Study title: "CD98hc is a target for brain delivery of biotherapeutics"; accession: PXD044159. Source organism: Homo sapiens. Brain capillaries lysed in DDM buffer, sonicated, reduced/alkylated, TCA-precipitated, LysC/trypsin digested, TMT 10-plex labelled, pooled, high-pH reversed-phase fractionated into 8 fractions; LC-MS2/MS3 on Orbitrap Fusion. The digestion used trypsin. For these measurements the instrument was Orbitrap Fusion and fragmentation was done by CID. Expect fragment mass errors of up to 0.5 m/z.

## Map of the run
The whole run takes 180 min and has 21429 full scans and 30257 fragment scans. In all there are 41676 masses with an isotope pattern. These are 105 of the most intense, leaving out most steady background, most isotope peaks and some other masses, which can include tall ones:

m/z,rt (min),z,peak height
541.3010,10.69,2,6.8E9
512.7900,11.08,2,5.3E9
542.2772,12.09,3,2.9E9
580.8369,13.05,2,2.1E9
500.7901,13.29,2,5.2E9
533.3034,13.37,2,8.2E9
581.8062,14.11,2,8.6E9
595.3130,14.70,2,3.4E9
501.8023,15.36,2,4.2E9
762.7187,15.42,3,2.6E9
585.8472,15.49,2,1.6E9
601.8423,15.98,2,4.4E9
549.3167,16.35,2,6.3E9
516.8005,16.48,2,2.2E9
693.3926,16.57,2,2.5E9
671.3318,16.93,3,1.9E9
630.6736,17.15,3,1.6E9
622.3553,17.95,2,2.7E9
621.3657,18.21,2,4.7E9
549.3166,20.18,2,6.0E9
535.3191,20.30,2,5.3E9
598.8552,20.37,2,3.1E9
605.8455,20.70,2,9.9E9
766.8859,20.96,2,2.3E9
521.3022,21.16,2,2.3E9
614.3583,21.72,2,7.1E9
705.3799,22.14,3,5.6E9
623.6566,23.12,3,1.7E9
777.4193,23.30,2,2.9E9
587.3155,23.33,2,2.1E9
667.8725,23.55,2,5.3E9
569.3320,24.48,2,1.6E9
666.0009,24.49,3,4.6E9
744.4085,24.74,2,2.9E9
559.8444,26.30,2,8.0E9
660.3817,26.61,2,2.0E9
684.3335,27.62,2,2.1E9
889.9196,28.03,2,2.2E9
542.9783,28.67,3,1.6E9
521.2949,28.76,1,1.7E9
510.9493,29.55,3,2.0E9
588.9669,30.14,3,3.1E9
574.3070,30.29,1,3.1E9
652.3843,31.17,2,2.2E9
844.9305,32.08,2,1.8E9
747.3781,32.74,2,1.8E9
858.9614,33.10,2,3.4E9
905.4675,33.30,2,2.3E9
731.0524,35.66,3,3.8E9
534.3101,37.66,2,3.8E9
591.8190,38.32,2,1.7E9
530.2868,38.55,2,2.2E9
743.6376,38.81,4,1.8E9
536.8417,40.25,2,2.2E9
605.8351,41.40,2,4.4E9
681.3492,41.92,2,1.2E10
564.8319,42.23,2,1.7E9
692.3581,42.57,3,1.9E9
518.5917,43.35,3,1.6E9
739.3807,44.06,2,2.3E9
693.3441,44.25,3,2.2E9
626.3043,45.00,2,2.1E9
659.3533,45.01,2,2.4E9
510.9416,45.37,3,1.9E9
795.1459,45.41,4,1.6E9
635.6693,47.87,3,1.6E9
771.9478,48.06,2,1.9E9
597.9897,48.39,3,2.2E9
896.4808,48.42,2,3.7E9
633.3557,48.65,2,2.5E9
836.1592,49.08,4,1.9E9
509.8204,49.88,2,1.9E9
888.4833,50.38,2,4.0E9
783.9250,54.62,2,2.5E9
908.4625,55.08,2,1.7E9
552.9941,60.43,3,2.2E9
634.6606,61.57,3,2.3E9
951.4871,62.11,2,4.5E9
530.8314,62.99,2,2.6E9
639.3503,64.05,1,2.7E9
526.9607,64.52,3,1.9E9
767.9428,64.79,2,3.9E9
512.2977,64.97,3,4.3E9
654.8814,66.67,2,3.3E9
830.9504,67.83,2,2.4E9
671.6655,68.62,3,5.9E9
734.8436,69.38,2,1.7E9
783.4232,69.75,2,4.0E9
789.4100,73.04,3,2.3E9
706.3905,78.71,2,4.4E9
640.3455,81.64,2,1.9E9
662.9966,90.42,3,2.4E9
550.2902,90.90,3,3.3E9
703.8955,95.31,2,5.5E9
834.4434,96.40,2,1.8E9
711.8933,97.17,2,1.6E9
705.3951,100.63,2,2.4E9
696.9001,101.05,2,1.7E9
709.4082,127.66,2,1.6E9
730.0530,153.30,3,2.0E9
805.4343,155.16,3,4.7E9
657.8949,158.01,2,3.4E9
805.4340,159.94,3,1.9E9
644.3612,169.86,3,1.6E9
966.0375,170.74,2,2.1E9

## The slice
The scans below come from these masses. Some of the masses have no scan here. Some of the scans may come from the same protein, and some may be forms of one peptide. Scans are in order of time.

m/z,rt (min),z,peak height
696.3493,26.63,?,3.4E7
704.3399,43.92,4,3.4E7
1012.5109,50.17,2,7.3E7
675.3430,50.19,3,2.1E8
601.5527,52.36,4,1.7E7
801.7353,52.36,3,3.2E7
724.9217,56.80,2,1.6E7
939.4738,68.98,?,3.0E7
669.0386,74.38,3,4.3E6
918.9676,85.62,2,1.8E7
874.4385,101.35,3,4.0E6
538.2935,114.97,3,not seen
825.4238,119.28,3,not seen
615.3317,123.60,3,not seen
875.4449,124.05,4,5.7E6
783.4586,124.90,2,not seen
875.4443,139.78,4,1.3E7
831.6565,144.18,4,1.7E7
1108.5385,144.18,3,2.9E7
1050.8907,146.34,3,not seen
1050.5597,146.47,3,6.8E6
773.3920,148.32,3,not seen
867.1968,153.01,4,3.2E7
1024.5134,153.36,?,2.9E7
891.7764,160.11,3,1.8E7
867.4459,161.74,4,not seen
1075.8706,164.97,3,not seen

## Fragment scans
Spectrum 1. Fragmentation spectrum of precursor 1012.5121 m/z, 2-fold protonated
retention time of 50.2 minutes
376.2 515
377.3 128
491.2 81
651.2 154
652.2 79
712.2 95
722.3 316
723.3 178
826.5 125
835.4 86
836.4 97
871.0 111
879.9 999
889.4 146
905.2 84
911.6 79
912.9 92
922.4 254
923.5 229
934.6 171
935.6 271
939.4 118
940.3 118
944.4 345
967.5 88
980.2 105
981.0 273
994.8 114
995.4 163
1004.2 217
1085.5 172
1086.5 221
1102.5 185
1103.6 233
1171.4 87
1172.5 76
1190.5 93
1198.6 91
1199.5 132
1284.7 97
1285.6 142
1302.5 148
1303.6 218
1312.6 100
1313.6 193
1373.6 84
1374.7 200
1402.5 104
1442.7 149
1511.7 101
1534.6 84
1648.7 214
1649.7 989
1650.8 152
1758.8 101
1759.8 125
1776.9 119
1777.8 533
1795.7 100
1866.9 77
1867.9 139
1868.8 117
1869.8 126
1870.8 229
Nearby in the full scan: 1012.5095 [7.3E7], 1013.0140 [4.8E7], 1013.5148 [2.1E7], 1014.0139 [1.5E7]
Peak identities:
376.2  y1+
722.3  y4+
922.4  y6+
1648.7  b12+
1102.5  b7+
723.3  y4+ M+1
1085.5  y7+
651.2  y3+
1302.5  b9+
1285.6  b9-NH3+
377.3  y1+ M+1
826.5  b5+
939.4  b6+
1511.7  y11-NH3+
1312.6  y9+
1284.7  b9-H2O+
712.2  b4+
1198.6  y8+
1171.4  b8-H2O+
835.4  y5+
1373.6  b10+
491.2  y2+
911.6  a6+
652.2  y3+ M+1
Hits:
  [+229.1629]-HESENLYSIAC[+57.0215]DK[+229.1629] - almost certain, 99%

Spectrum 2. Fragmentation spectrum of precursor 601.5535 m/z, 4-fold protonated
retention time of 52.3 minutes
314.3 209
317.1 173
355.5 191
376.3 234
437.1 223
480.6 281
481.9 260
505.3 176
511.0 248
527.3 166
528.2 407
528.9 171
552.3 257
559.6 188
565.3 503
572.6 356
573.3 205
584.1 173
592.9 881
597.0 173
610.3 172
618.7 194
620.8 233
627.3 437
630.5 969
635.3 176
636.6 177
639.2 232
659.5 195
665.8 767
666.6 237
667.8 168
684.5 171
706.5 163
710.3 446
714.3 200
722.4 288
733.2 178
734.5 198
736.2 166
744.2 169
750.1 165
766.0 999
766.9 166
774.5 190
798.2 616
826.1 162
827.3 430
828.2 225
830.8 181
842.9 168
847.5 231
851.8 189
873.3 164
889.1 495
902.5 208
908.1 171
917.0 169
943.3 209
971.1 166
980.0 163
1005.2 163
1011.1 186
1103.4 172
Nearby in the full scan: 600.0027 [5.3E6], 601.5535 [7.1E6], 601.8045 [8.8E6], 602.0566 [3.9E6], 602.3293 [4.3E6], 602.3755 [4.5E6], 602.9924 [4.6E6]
Peak identities:
766.0  y11++
630.5  y8++
665.8  y9++
565.3  y12+++
889.1  b13++
710.3  b6+ or b12++
627.3  y5+
528.2  b9-H2O++
572.6  b10++
722.4  y10++
847.5  y12++
314.3  y5++
943.3  b8-NH3+
610.3  y5-NH3+
873.3  b7+
Hits:
  HESENLYSIAC[+57.0215]DK[+229.1629]PQQVR - almost certain, 99%

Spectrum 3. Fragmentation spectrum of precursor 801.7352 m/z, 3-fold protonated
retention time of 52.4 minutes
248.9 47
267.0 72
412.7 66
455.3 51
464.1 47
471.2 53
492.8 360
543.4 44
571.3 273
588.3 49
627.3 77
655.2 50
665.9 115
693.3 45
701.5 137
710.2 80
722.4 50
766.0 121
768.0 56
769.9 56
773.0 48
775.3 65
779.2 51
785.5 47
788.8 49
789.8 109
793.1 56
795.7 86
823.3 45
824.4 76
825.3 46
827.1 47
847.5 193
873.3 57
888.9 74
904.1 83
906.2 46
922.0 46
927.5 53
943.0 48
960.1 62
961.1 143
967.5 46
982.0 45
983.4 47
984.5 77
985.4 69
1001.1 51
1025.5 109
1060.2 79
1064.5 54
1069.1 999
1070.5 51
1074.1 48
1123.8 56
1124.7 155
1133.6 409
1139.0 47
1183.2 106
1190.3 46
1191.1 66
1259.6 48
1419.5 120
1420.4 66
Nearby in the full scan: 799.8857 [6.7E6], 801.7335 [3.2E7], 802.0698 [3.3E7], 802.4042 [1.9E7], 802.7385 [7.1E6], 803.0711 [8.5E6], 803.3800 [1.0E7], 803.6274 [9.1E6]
Same neutral mass as scan 2, at another charge and at about the same time. Recurring here: that scan's b7+, b13++, y5+, y9++, y10++, y11++ and y12++.
Peak identities:
1069.1  y16++
1133.6  y17++
492.8  y6++
847.5  y12++
1124.7  y17-H2O++
961.1  y14++
701.5  b12-H2O++
766.0  y11++
1419.5  b12+
665.9  y9++
1025.5  y15++
795.7  prec-H2O+++
904.1  y13++
984.5  y6+
627.3  y5+
888.9  b13++
267.0  b2+
1420.4  b12+ M+1
873.3  b7+
722.4  y10++
1259.6  y8+
248.9  b2-H2O+
967.5  y6-NH3+
Hits:
  HESENLYSIAC[+57.0215]DK[+229.1629]PQQVR - almost certain, 99%

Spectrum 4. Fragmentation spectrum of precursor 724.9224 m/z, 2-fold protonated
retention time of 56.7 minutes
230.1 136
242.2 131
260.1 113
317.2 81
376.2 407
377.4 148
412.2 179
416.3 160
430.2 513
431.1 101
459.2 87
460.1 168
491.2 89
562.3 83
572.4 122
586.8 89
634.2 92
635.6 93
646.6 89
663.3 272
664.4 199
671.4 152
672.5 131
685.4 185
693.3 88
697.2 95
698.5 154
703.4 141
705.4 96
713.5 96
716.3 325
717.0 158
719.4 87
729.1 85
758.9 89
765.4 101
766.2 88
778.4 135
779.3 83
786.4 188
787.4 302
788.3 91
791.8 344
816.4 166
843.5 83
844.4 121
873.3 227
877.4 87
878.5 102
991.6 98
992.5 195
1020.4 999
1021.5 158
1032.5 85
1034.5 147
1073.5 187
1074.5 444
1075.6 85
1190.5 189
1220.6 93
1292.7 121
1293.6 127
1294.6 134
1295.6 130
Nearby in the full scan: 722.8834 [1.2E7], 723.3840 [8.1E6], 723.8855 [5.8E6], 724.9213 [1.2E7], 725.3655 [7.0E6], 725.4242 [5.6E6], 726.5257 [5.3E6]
Peak identities:
430.2  y6-H2O++
376.2  y1+
716.3  prec-H2O++
663.3  y4+
786.4  b5+
1073.5  b8+
671.4  b4+
377.4  y1+ M+1
778.4  y5+
572.4  b3+
491.2  y2+
877.4  y6+
459.2  b2+
779.3  y5+ M+1
562.3  y3+
Hits:
  [+229.1629]-TQLVDTADK[+229.1629] - almost certain, 99%

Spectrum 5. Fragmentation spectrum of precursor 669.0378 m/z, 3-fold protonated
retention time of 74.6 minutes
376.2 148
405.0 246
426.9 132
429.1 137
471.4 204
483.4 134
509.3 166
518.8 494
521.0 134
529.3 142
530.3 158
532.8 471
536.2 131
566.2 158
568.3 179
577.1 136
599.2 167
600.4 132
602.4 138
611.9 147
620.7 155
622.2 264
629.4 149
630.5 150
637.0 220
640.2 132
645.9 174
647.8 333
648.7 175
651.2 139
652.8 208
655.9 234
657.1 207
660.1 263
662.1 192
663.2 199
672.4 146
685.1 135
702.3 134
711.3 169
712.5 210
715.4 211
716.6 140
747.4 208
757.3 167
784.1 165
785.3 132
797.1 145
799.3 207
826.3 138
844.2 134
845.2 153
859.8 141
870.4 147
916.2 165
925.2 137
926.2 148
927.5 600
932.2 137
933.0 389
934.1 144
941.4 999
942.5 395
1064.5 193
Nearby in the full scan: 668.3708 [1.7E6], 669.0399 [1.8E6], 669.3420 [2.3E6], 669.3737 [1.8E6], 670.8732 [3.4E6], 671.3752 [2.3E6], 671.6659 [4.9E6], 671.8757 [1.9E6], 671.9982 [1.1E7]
Peak identities:
941.4  y8+
927.5  b8+
532.8  b9++
942.5  y8+ M+1
647.8  y12++
715.4  y6+
471.4  y8++
1064.5  b9+
568.3  y10++
645.9  b11++
916.2  b16++
870.4  b7+
529.3  y4+
Hits:
  [+229.1629]-AQGLLSAGHPEGEQIIR - almost certain, 99%

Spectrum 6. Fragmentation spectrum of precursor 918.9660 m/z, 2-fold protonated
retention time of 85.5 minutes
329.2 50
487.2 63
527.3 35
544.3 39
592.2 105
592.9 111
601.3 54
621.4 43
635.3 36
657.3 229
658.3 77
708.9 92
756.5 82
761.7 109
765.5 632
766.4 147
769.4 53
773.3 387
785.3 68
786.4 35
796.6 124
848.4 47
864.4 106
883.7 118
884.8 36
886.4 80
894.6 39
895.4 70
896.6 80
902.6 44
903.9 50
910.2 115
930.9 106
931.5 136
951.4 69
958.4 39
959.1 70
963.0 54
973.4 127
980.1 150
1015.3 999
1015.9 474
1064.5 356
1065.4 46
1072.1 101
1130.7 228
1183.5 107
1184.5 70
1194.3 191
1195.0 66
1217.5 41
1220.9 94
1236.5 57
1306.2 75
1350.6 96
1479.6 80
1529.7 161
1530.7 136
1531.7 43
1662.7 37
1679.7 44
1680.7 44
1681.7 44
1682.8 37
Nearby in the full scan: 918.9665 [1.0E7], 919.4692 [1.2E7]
Peak identities:
773.3  b5+
1064.5  y10+
973.4  b7+
910.2  prec-H2O++
864.4  y8+
1350.6  y13+
1479.6  y14+
886.4  b6+
658.3  b4+
951.4  y9+
487.2  b2+
1236.5  y12+
601.3  b3+
1065.4  y10+ M+1
1217.5  b9+
1662.7  b14+
Hits:
  [+229.1629]-QENGDLSPFSGTSLR - almost certain, 99%

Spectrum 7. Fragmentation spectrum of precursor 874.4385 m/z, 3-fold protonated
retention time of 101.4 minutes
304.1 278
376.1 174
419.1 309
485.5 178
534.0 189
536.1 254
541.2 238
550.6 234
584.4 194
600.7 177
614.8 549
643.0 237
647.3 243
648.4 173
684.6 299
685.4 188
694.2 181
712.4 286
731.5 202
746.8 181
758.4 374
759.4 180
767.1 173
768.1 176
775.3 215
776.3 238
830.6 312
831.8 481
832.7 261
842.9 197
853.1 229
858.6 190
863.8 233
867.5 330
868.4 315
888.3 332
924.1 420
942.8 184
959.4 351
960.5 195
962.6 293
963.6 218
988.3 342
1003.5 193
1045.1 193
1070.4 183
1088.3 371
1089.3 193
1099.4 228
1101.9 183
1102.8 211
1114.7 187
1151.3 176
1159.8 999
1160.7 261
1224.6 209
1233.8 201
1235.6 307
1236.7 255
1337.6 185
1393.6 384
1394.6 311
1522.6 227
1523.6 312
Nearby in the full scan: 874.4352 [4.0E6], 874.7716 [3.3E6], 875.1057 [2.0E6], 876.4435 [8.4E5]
Peak identities:
1159.8  b19++
614.8  b9++
831.8  b13++
924.1  b15++
1393.6  y12+
758.4  b12-H2O++
1088.3  y9+
959.4  y8+
988.3  b16++
888.3  y7+
867.5  b14++
830.6  y14++
1394.6  y12+ M+1
419.1  y3+
1235.6  y10+
962.6  b7+
712.4  b5+
304.1  y2+
1236.7  y10+ M+1
647.3  y5+
1099.4  b8+
1522.6  y13+
963.6  b7+ M+1
775.3  y6+
960.5  y8+ M+1
584.4  b4+
1089.3  y9+ M+1
534.0  y4+
1070.4  y9-H2O+
1101.9  b18++
Hits:
  [+229.1629]-VGVVQYSHEGTFEAIQLDDER - almost certain, 99%

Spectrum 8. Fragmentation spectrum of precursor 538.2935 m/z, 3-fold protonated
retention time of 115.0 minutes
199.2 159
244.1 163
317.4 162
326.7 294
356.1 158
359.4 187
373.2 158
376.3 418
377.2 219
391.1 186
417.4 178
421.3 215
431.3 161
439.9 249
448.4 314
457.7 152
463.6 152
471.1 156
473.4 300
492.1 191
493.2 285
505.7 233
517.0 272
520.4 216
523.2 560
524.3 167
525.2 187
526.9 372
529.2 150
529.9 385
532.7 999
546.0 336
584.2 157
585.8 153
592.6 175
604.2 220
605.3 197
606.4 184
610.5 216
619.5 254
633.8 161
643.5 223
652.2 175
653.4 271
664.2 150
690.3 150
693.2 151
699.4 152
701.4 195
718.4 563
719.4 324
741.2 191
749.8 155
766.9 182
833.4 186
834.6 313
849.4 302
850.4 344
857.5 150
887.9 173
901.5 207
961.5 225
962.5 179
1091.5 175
Peak identities:
718.4  b4+
523.2  y2+
376.3  y1+
546.0  b7++
719.4  b4+ M+1
448.4  y5++
326.7  y3++
619.5  b8++
961.5  b6+
833.4  b5+
391.1  y4++
417.4  b5++
652.2  y3+
524.3  y2+ M+1
Hits:
  [+229.1629]-FDILDQEM[+15.9949]K[+229.1629] - almost certain, 99%

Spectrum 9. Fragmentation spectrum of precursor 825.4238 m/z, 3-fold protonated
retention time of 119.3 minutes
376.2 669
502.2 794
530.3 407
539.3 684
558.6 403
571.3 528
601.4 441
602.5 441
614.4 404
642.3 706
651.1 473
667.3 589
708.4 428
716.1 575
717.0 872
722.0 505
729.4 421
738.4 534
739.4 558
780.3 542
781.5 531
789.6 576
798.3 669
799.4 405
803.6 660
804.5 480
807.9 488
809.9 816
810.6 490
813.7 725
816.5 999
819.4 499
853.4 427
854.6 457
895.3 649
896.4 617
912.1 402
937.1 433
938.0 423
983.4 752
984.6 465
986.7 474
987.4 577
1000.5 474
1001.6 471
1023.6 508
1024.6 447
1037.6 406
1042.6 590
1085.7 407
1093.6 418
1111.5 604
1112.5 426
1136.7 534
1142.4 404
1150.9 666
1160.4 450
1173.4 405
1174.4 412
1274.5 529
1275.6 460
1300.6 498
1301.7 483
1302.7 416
Peak identities:
816.5  b6+
502.2  y4+
642.3  b4+
1042.6  b8+
738.4  y6+
571.3  b3+
1300.6  y11+
1301.7  y11+ M+1
986.7  b16++
1000.5  y8+
651.1  y11++
601.4  y5+
937.1  b15++
853.4  y7+
729.4  b5+
1093.6  b18++
Hits:
  [+229.1629]-ELVASSPEMGQDFDHVTLLR picked at isotope +1 - highly likely, 90%

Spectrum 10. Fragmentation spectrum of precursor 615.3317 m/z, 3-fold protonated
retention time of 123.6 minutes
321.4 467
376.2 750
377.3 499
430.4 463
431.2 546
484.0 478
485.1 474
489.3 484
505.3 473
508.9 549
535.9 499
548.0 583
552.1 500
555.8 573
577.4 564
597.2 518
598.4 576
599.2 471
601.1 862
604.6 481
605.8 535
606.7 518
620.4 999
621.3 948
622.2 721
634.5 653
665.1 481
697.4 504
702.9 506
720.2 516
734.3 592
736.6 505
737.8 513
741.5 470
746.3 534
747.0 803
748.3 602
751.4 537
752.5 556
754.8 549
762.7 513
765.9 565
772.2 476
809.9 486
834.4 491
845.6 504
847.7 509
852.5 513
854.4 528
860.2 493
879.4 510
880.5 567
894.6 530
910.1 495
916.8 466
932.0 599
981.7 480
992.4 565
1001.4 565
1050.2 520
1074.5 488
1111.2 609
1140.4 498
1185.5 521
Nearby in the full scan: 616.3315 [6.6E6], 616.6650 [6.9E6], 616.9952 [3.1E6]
Peak identities: nothing assigned
Hits: unidentified

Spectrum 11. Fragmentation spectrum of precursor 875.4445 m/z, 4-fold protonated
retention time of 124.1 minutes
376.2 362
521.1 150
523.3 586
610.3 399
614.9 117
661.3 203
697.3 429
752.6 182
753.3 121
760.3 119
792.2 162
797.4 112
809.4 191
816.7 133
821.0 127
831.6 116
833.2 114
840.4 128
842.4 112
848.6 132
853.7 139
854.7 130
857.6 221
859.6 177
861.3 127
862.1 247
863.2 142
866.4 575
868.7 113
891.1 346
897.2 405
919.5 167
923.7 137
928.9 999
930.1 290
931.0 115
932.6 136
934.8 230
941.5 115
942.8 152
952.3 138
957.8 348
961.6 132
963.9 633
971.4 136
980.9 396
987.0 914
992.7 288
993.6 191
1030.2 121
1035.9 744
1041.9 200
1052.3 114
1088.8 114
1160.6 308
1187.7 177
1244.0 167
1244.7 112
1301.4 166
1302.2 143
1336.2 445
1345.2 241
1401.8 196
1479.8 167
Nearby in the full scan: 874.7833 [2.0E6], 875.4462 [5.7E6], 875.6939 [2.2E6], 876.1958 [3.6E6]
Peak identities:
963.9  b26+++
523.3  y2+
1336.2  b24-H2O++
697.3  y4+
897.2  b24+++
610.3  y3+
376.2  y1+
930.1  b17++
1345.2  b24++
1401.8  b25++
809.4  b15++
1187.7  b21++
1479.8  b27-H2O++
1244.0  b22++
971.4  a9+
932.6  y14-H2O++
821.0  y12++
753.3  b14++
941.5  y14++
842.4  a8+
Hits:
  VGVVQYSHEGTFEAIQLDDERIDSLSSFK[+229.1629] - highly likely, 90%

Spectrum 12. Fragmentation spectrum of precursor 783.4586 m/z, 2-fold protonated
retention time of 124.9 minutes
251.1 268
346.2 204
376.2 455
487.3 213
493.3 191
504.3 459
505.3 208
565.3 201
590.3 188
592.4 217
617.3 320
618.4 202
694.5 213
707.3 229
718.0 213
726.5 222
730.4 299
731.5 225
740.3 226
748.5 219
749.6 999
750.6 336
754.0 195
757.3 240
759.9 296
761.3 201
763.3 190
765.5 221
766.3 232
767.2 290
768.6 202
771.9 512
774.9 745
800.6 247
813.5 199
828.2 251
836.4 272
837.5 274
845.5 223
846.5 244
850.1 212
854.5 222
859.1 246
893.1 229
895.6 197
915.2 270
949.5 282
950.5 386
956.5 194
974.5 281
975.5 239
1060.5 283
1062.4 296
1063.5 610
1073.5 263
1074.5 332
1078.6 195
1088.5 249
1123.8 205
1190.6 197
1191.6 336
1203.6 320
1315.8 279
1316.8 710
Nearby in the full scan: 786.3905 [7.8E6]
Peak identities:
774.9  prec-H2O++
504.3  y2+
376.2  y1+
617.3  y3+
730.4  y4+
949.5  b8+
974.5  y6+
1315.8  y9+
836.4  b7+
251.1  b2+
1073.5  y7+
845.5  y5+
592.4  b5+
487.3  y2-NH3+
505.3  y2+ M+1
346.2  b3-H2O+
1190.6  b10+
956.5  y6-H2O+
493.3  b4+
Hits:
  HLLEVEDLLQK[+229.1629] - almost certain, 99%

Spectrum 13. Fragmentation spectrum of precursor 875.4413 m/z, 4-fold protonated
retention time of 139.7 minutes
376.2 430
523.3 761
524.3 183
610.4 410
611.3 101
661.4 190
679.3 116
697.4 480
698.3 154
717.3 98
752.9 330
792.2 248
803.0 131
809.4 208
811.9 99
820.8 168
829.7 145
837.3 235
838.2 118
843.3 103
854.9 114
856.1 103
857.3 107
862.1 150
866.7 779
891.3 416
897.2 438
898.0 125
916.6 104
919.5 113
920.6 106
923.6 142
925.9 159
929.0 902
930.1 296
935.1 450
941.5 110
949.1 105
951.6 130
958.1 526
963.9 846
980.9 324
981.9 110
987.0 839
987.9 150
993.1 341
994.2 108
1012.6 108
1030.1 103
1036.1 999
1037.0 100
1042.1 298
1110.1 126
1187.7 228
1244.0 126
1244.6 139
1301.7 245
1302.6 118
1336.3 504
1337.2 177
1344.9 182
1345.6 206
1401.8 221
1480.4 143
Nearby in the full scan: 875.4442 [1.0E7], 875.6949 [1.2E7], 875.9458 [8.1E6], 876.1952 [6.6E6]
The same precursor as scan 11, but 16 min later. Shared peaks include scan 11's b24+++, b25++, b26+++, y1+, y2+, y3+, y4+ and y14++.
Peak identities:
963.9  b26+++
523.3  y2+
1336.3  b24-H2O++
697.4  y4+
935.1  b25+++
897.2  b24+++
376.2  y1+
610.4  y3+
993.1  b27+++
752.9  b14++
1042.1  b28+++
1301.7  b23++
1187.7  b21++
1401.8  b25++
809.4  b15++
1345.6  b24++
524.3  y2+ M+1
698.3  y4+ M+1
1244.0  b22++
941.5  y14++
1012.6  y7+
611.3  y3+ M+1
717.3  b13++
Hits:
  VGVVQYSHEGTFEAIQLDDERIDSLSSFK[+229.1629] - almost certain, 99%

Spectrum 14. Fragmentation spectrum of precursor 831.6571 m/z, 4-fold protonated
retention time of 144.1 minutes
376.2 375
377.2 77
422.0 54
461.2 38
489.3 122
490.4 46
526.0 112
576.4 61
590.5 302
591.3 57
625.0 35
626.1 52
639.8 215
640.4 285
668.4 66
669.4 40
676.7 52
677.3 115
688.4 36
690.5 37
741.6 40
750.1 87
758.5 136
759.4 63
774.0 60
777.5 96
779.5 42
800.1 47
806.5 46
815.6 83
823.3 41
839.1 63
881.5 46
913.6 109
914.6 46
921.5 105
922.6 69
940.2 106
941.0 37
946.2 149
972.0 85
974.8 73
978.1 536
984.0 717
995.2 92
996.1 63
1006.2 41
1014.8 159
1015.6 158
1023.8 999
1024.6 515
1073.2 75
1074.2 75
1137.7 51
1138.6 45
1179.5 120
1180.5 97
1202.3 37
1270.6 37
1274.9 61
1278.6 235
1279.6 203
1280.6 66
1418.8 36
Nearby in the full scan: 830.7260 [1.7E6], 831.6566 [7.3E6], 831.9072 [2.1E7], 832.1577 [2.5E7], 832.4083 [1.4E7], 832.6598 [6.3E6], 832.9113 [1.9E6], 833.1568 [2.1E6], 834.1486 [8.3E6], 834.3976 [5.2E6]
Peak identities:
1023.8  y16++
376.2  y1+
590.5  b9++
1278.6  b10+
1279.6  b10+ M+1
758.5  b6+
489.3  y2+
1179.5  b9+
526.0  b8++
913.6  b15++
921.5  b7+
1180.5  b9+ M+1
777.5  y5+
995.2  b16++
750.1  y11++
815.6  y12++
377.2  y1+ M+1
1073.2  y17++
922.6  b7+ M+1
668.4  y10++
839.1  b14-H2O++
576.4  y3+
1137.7  y18++
490.4  y2+ M+1
690.5  y4+
Hits:
  [+229.1629]-LAEGSAYEEVPTSMMYSENDISNSIK[+229.1629] - almost certain, 99%

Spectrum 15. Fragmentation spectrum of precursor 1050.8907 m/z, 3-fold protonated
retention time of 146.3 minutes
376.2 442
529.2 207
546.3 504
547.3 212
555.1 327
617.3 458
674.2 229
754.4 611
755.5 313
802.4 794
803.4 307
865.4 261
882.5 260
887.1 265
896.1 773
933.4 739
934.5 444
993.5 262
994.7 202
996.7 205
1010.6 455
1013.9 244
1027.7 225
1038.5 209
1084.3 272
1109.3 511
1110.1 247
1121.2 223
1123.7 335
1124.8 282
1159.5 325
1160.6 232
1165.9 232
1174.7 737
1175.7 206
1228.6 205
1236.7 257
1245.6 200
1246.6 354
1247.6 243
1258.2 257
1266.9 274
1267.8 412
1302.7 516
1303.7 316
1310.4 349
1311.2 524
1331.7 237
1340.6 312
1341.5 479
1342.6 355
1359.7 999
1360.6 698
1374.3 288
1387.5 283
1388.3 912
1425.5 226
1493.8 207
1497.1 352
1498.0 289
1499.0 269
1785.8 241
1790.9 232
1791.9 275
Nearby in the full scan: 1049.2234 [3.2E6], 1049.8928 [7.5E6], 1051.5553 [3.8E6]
Peak identities:
1359.7  b11+
802.4  b6+
896.1  y14++
933.4  b7+
1174.7  y19++
1360.6  b11+ M+1
754.4  y5+
1302.7  b22++
1109.3  y18++
546.3  y3+
617.3  y4+
1010.6  y7+
934.5  b7+ M+1
376.2  y1+
1246.6  b10+
1123.7  y8+
1159.5  b9+
755.5  y5+ M+1
1340.6  y22++
803.4  b6+ M+1
1387.5  b24++
1124.8  y8+ M+1
1791.9  y14+ M+1
887.1  y14-H2O++
993.5  y7-NH3+
882.5  y6+
1236.7  y9+
1258.2  b21-H2O++
1013.9  b17++
1247.6  b10+ M+1
1785.8  b15+
1160.6  b9+ M+1
1790.9  y14+
1425.5  y24++
547.3  y3+ M+1
1493.8  y11+
529.2  y3-NH3+
1228.6  b10-H2O+
Hits:
  [+229.1629]-AVASEDMPESLPEAEQLLQQHAGIK[+229.1629] picked at isotope +1 - highly likely, 90%

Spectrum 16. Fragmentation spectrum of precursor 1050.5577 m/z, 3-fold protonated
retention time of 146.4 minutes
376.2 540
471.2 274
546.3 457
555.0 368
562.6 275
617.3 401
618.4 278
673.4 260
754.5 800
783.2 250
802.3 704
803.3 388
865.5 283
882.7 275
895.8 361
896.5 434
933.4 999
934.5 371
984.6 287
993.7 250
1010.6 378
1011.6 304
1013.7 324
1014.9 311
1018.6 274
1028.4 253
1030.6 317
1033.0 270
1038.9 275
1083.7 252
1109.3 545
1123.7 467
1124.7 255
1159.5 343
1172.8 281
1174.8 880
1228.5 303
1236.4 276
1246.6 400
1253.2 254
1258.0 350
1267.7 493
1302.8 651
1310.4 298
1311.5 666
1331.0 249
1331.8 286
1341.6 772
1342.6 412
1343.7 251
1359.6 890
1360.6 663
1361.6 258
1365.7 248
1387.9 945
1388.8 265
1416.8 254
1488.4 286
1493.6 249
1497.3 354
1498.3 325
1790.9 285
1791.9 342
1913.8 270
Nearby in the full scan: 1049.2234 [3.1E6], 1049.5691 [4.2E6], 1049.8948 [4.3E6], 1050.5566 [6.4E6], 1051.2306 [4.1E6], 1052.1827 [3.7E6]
Peak identities:
933.4  b7+
1387.9  b24++
1359.6  b11+
1174.8  y19++
754.5  y5+
1341.6  b11-H2O+
802.3  b6+
1360.6  b11+ M+1
1302.8  b22++
1109.3  y18++
376.2  y1+
1123.7  y8+
546.3  y3+
896.5  y14++
1342.6  b11-H2O+ M+1
617.3  y4+
1246.6  b10+
803.3  b6+ M+1
1010.6  y7+
934.5  b7+ M+1
1258.0  b21-H2O++
1159.5  b9+
1791.9  y14+ M+1
1013.7  b17++
1011.6  y7+ M+1
1228.5  b10-H2O+
1790.9  y14+
865.5  y6-NH3+
562.6  y8++
471.2  b3+
1913.8  b16+
1124.7  y8+ M+1
783.2  y12++
1331.0  b23++ or y22-H2O++
Hits:
  [+229.1629]-AVASEDMPESLPEAEQLLQQHAGIK[+229.1629] - almost certain, 99%

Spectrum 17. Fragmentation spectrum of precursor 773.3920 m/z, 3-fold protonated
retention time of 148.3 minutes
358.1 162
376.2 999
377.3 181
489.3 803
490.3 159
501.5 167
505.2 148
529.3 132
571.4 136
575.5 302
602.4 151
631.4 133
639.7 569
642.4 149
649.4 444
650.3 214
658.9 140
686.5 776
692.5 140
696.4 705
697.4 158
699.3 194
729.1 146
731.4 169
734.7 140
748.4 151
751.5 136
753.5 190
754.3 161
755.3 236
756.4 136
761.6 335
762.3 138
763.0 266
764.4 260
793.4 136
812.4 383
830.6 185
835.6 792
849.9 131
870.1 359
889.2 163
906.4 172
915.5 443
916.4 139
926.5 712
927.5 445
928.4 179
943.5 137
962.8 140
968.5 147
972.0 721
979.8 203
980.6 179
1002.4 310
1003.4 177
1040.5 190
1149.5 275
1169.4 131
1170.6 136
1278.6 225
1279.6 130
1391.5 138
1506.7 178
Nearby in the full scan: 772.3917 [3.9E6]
Peak identities:
376.2  y1+
489.3  y2+
835.6  b12++
972.0  b14++
696.4  b10++
639.7  b9++
649.4  y3+
915.5  b13++
812.4  y4+
1002.4  b7+
575.5  b8++
1149.5  b8+
1278.6  b9+
650.3  y3+ M+1
1040.5  y6+
377.3  y1+ M+1
1506.7  b11+
1003.4  b7+ M+1
906.4  b13-H2O++
358.1  b1+
490.3  y2+ M+1
658.9  y8++
1391.5  b10+
1279.6  b9+ M+1
Hits:
  [+229.1629]-QAEDSELFELDYC[+57.0215]LK[+229.1629] - almost certain, 99%

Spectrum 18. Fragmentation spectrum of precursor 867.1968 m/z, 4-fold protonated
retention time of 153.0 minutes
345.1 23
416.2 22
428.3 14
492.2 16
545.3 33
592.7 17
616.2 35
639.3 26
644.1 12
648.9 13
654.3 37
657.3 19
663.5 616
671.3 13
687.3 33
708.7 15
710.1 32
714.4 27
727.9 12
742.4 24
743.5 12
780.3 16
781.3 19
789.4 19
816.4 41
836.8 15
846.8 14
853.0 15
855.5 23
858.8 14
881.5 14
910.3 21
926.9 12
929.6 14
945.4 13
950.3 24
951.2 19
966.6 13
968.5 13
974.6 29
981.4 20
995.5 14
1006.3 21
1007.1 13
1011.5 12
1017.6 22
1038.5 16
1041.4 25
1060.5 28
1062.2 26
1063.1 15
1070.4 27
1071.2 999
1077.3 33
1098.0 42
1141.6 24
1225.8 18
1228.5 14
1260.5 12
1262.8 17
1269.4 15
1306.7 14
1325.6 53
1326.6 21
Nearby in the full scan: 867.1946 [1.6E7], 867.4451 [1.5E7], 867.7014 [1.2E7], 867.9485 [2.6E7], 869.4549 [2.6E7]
Peak identities:
1071.2  b17++
663.5  y13++
816.4  y8+
616.2  y6+
687.3  y7+
1077.3  y20++
545.3  y5+
714.4  a5+
1141.6  y21++
742.4  b5+
855.5  b6+
345.1  y3+
416.2  y4+
743.5  b5+ M+1
Hits:
  [+229.1629]-QAEAILSNQEYTLAHLEPPDSLEAAEAGIR - almost certain, 99%

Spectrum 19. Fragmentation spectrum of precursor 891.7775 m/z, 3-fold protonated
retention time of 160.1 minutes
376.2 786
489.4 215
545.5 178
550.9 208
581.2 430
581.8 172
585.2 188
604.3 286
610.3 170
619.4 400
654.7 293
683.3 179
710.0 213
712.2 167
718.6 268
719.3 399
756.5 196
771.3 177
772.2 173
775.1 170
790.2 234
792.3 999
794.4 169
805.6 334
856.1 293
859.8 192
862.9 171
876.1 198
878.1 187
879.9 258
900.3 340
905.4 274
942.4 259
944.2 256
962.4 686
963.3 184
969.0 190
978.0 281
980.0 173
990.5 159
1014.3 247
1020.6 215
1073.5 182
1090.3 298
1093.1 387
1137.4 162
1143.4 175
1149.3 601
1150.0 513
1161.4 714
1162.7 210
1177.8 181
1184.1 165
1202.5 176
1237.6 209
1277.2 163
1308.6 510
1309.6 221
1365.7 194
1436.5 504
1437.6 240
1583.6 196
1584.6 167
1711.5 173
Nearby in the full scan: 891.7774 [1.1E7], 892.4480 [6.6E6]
Peak identities:
792.3  b11++
376.2  y1+
1161.4  b8+
962.4  y7+
1149.3  b18++
1308.6  b9+
1436.5  b10+
581.2  b8++
619.4  y9++
719.3  y4+
1093.1  b17++
900.3  b6+
1090.3  y8+
654.7  b9++
604.3  y3+
978.0  b15++
905.4  y6+
718.6  b10++
942.4  b14++
1014.3  b7+
1437.6  b10+ M+1
790.2  y5+
1309.6  b9+ M+1
489.4  y2+
1237.6  y9+
1583.6  b11+
1365.7  y10+
969.0  b15-H2O++
585.2  b3+
963.3  y7+ M+1
1073.5  y8-NH3+
683.3  y10++ or b4-NH3+
771.3  b5+
1143.4  b8-H2O+
610.3  y9-H2O++
1584.6  b11+ M+1
Hits:
  [+229.1629]-NLQDAENFFQFQGDADDLK[+229.1629] - almost certain, 99%

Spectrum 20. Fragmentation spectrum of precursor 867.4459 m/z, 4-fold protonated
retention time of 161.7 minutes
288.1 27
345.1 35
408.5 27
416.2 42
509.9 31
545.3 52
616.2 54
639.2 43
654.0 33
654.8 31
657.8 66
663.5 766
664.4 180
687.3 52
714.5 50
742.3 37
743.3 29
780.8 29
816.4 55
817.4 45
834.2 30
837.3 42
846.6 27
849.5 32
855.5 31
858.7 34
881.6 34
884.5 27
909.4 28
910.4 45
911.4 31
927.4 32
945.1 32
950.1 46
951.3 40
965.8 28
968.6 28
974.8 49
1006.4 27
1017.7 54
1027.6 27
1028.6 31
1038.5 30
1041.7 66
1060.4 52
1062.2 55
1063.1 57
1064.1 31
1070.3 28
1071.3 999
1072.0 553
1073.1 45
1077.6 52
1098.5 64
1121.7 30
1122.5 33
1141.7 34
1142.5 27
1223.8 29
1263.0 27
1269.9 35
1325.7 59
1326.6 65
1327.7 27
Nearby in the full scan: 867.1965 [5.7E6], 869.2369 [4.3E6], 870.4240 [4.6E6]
Peak identities:
1071.3  b17++
663.5  y13++
816.4  y8+
545.3  y5+
687.3  y7+
950.1  b15++
416.2  y4+
742.3  b5+
345.1  y3+
1141.7  y21++
945.1  y18++
855.5  b6+
Hits:
  [+229.1629]-QAEAILSNQEYTLAHLEPPDSLEAAEAGIR picked at isotope +1 - about even, 40%
  [+229.1629]-QAEAILSNQ[+0.9840]EYTLAHLEPPDSLEAAEAGIR - less likely, 20%
  [+229.1629]-QAEAILSN[+0.9840]QEYTLAHLEPPDSLEAAEAGIR - less likely, 15%

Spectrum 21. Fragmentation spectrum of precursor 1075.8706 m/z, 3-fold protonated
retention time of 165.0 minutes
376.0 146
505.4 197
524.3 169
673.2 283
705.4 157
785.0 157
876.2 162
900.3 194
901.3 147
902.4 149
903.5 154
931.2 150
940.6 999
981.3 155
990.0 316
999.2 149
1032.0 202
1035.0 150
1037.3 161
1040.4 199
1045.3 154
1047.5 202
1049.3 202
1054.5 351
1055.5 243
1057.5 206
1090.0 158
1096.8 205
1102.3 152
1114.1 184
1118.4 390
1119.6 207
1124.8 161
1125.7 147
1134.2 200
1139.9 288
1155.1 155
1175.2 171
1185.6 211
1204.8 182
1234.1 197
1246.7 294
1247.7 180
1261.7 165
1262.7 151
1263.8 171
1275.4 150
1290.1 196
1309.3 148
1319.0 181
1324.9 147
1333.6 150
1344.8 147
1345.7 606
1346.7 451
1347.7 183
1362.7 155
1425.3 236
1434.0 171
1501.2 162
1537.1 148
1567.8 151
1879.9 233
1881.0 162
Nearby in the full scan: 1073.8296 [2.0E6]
Peak identities:
940.6  y16++
1345.7  b10+
1346.7  b10+ M+1
990.0  y17++
1246.7  b9+
1879.9  y16+
1119.6  y8+
1047.5  b7+
505.4  y2+
1247.7  b9+ M+1
1434.0  y25++
1881.0  y16+ M+1
1090.0  y19++
705.4  y4+
1362.7  y11+
1344.8  y11-H2O+
Hits:
  [+229.1629]-EELGELFAQVPSM[+15.9949]GEEGGDADLSIEK[+229.1629] picked at isotope +1 - about even, 60%
  [+229.1629]-EELGELFAQVP[+15.9949]SMGEEGGDADLSIEK[+229.1629] picked at isotope +1 - less likely, 30%

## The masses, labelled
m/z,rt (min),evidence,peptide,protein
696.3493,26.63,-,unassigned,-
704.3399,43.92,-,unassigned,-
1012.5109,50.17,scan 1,[+229.1629]-HESENLYSIAC[+57.0215]DK[+229.1629],COL6A2
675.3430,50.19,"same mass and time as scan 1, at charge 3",[+229.1629]-HESENLYSIAC[+57.0215]DK[+229.1629],COL6A2
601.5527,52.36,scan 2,HESENLYSIAC[+57.0215]DK[+229.1629]PQQVR,COL6A2
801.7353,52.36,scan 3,HESENLYSIAC[+57.0215]DK[+229.1629]PQQVR,COL6A2
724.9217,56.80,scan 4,[+229.1629]-TQLVDTADK[+229.1629],SPTB
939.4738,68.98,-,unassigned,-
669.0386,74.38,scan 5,[+229.1629]-AQGLLSAGHPEGEQIIR,SPTB
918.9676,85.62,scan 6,[+229.1629]-QENGDLSPFSGTSLR,a variant or close relative of PLCG1
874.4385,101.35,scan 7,[+229.1629]-VGVVQYSHEGTFEAIQLDDER,COL6A2
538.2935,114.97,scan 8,[+229.1629]-FDILDQEM[+15.9949]K[+229.1629],SPTB
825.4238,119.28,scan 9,[+229.1629]-ELVASSPEMGQDFDHVTLLR picked at isotope +1,SPTB
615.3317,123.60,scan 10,unassigned,-
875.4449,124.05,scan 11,VGVVQYSHEGTFEAIQLDDERIDSLSSFK[+229.1629],COL6A2
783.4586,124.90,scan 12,HLLEVEDLLQK[+229.1629],SPTB
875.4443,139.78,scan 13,VGVVQYSHEGTFEAIQLDDERIDSLSSFK[+229.1629],COL6A2
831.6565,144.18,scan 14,[+229.1629]-LAEGSAYEEVPTSMMYSENDISNSIK[+229.1629],PLCG1
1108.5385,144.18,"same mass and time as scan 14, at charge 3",[+229.1629]-LAEGSAYEEVPTSMMYSENDISNSIK[+229.1629],PLCG1
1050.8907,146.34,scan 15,[+229.1629]-AVASEDMPESLPEAEQLLQQHAGIK[+229.1629] picked at isotope +1,SPTB
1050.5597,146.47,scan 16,[+229.1629]-AVASEDMPESLPEAEQLLQQHAGIK[+229.1629],SPTB
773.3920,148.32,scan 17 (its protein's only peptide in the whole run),[+229.1629]-QAEDSELFELDYC[+57.0215]LK[+229.1629],INSR (rests on one peptide)
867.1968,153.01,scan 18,[+229.1629]-QAEAILSNQEYTLAHLEPPDSLEAAEAGIR,SPTB
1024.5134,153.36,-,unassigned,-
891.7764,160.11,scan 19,[+229.1629]-NLQDAENFFQFQGDADDLK[+229.1629],SPTB
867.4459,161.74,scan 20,[+229.1629]-QAEAILSNQEYTLAHLEPPDSLEAAEAGIR picked at isotope +1 (only a guess),"SPTB, if the peptide is right"
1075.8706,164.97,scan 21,[+229.1629]-EELGELFAQVPSM[+15.9949]GEEGGDADLSIEK[+229.1629] picked at isotope +1 (site uncertain),SPTB

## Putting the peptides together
- Scans 1, 2, 3, 7, 11 and 13: 4 peptides of Collagen alpha-2(VI) chain (COL6A2, P12110). These scans cover residues 660-688 and 767-784 of its 1019 residues.
- Scans 4, 5, 8, 9, 12, 15, 16, 18, 19 and 21: 9 peptides of Spectrin beta chain, erythrocytic (SPTB, P11277). These scans cover residues 559-569, 738-756, 890-898, 1083-1107, 1179-1208, 1433-1458, 1647-1663, 1710-1729 and 1897-1905 of its 2137 residues. Scan 20 may belong here too.
- Scans 6 and 14: 2 peptides of 1-phosphatidylinositol 4,5-bisphosphate phosphodiesterase gamma-1 (PLCG1, P19174) or of its close relatives.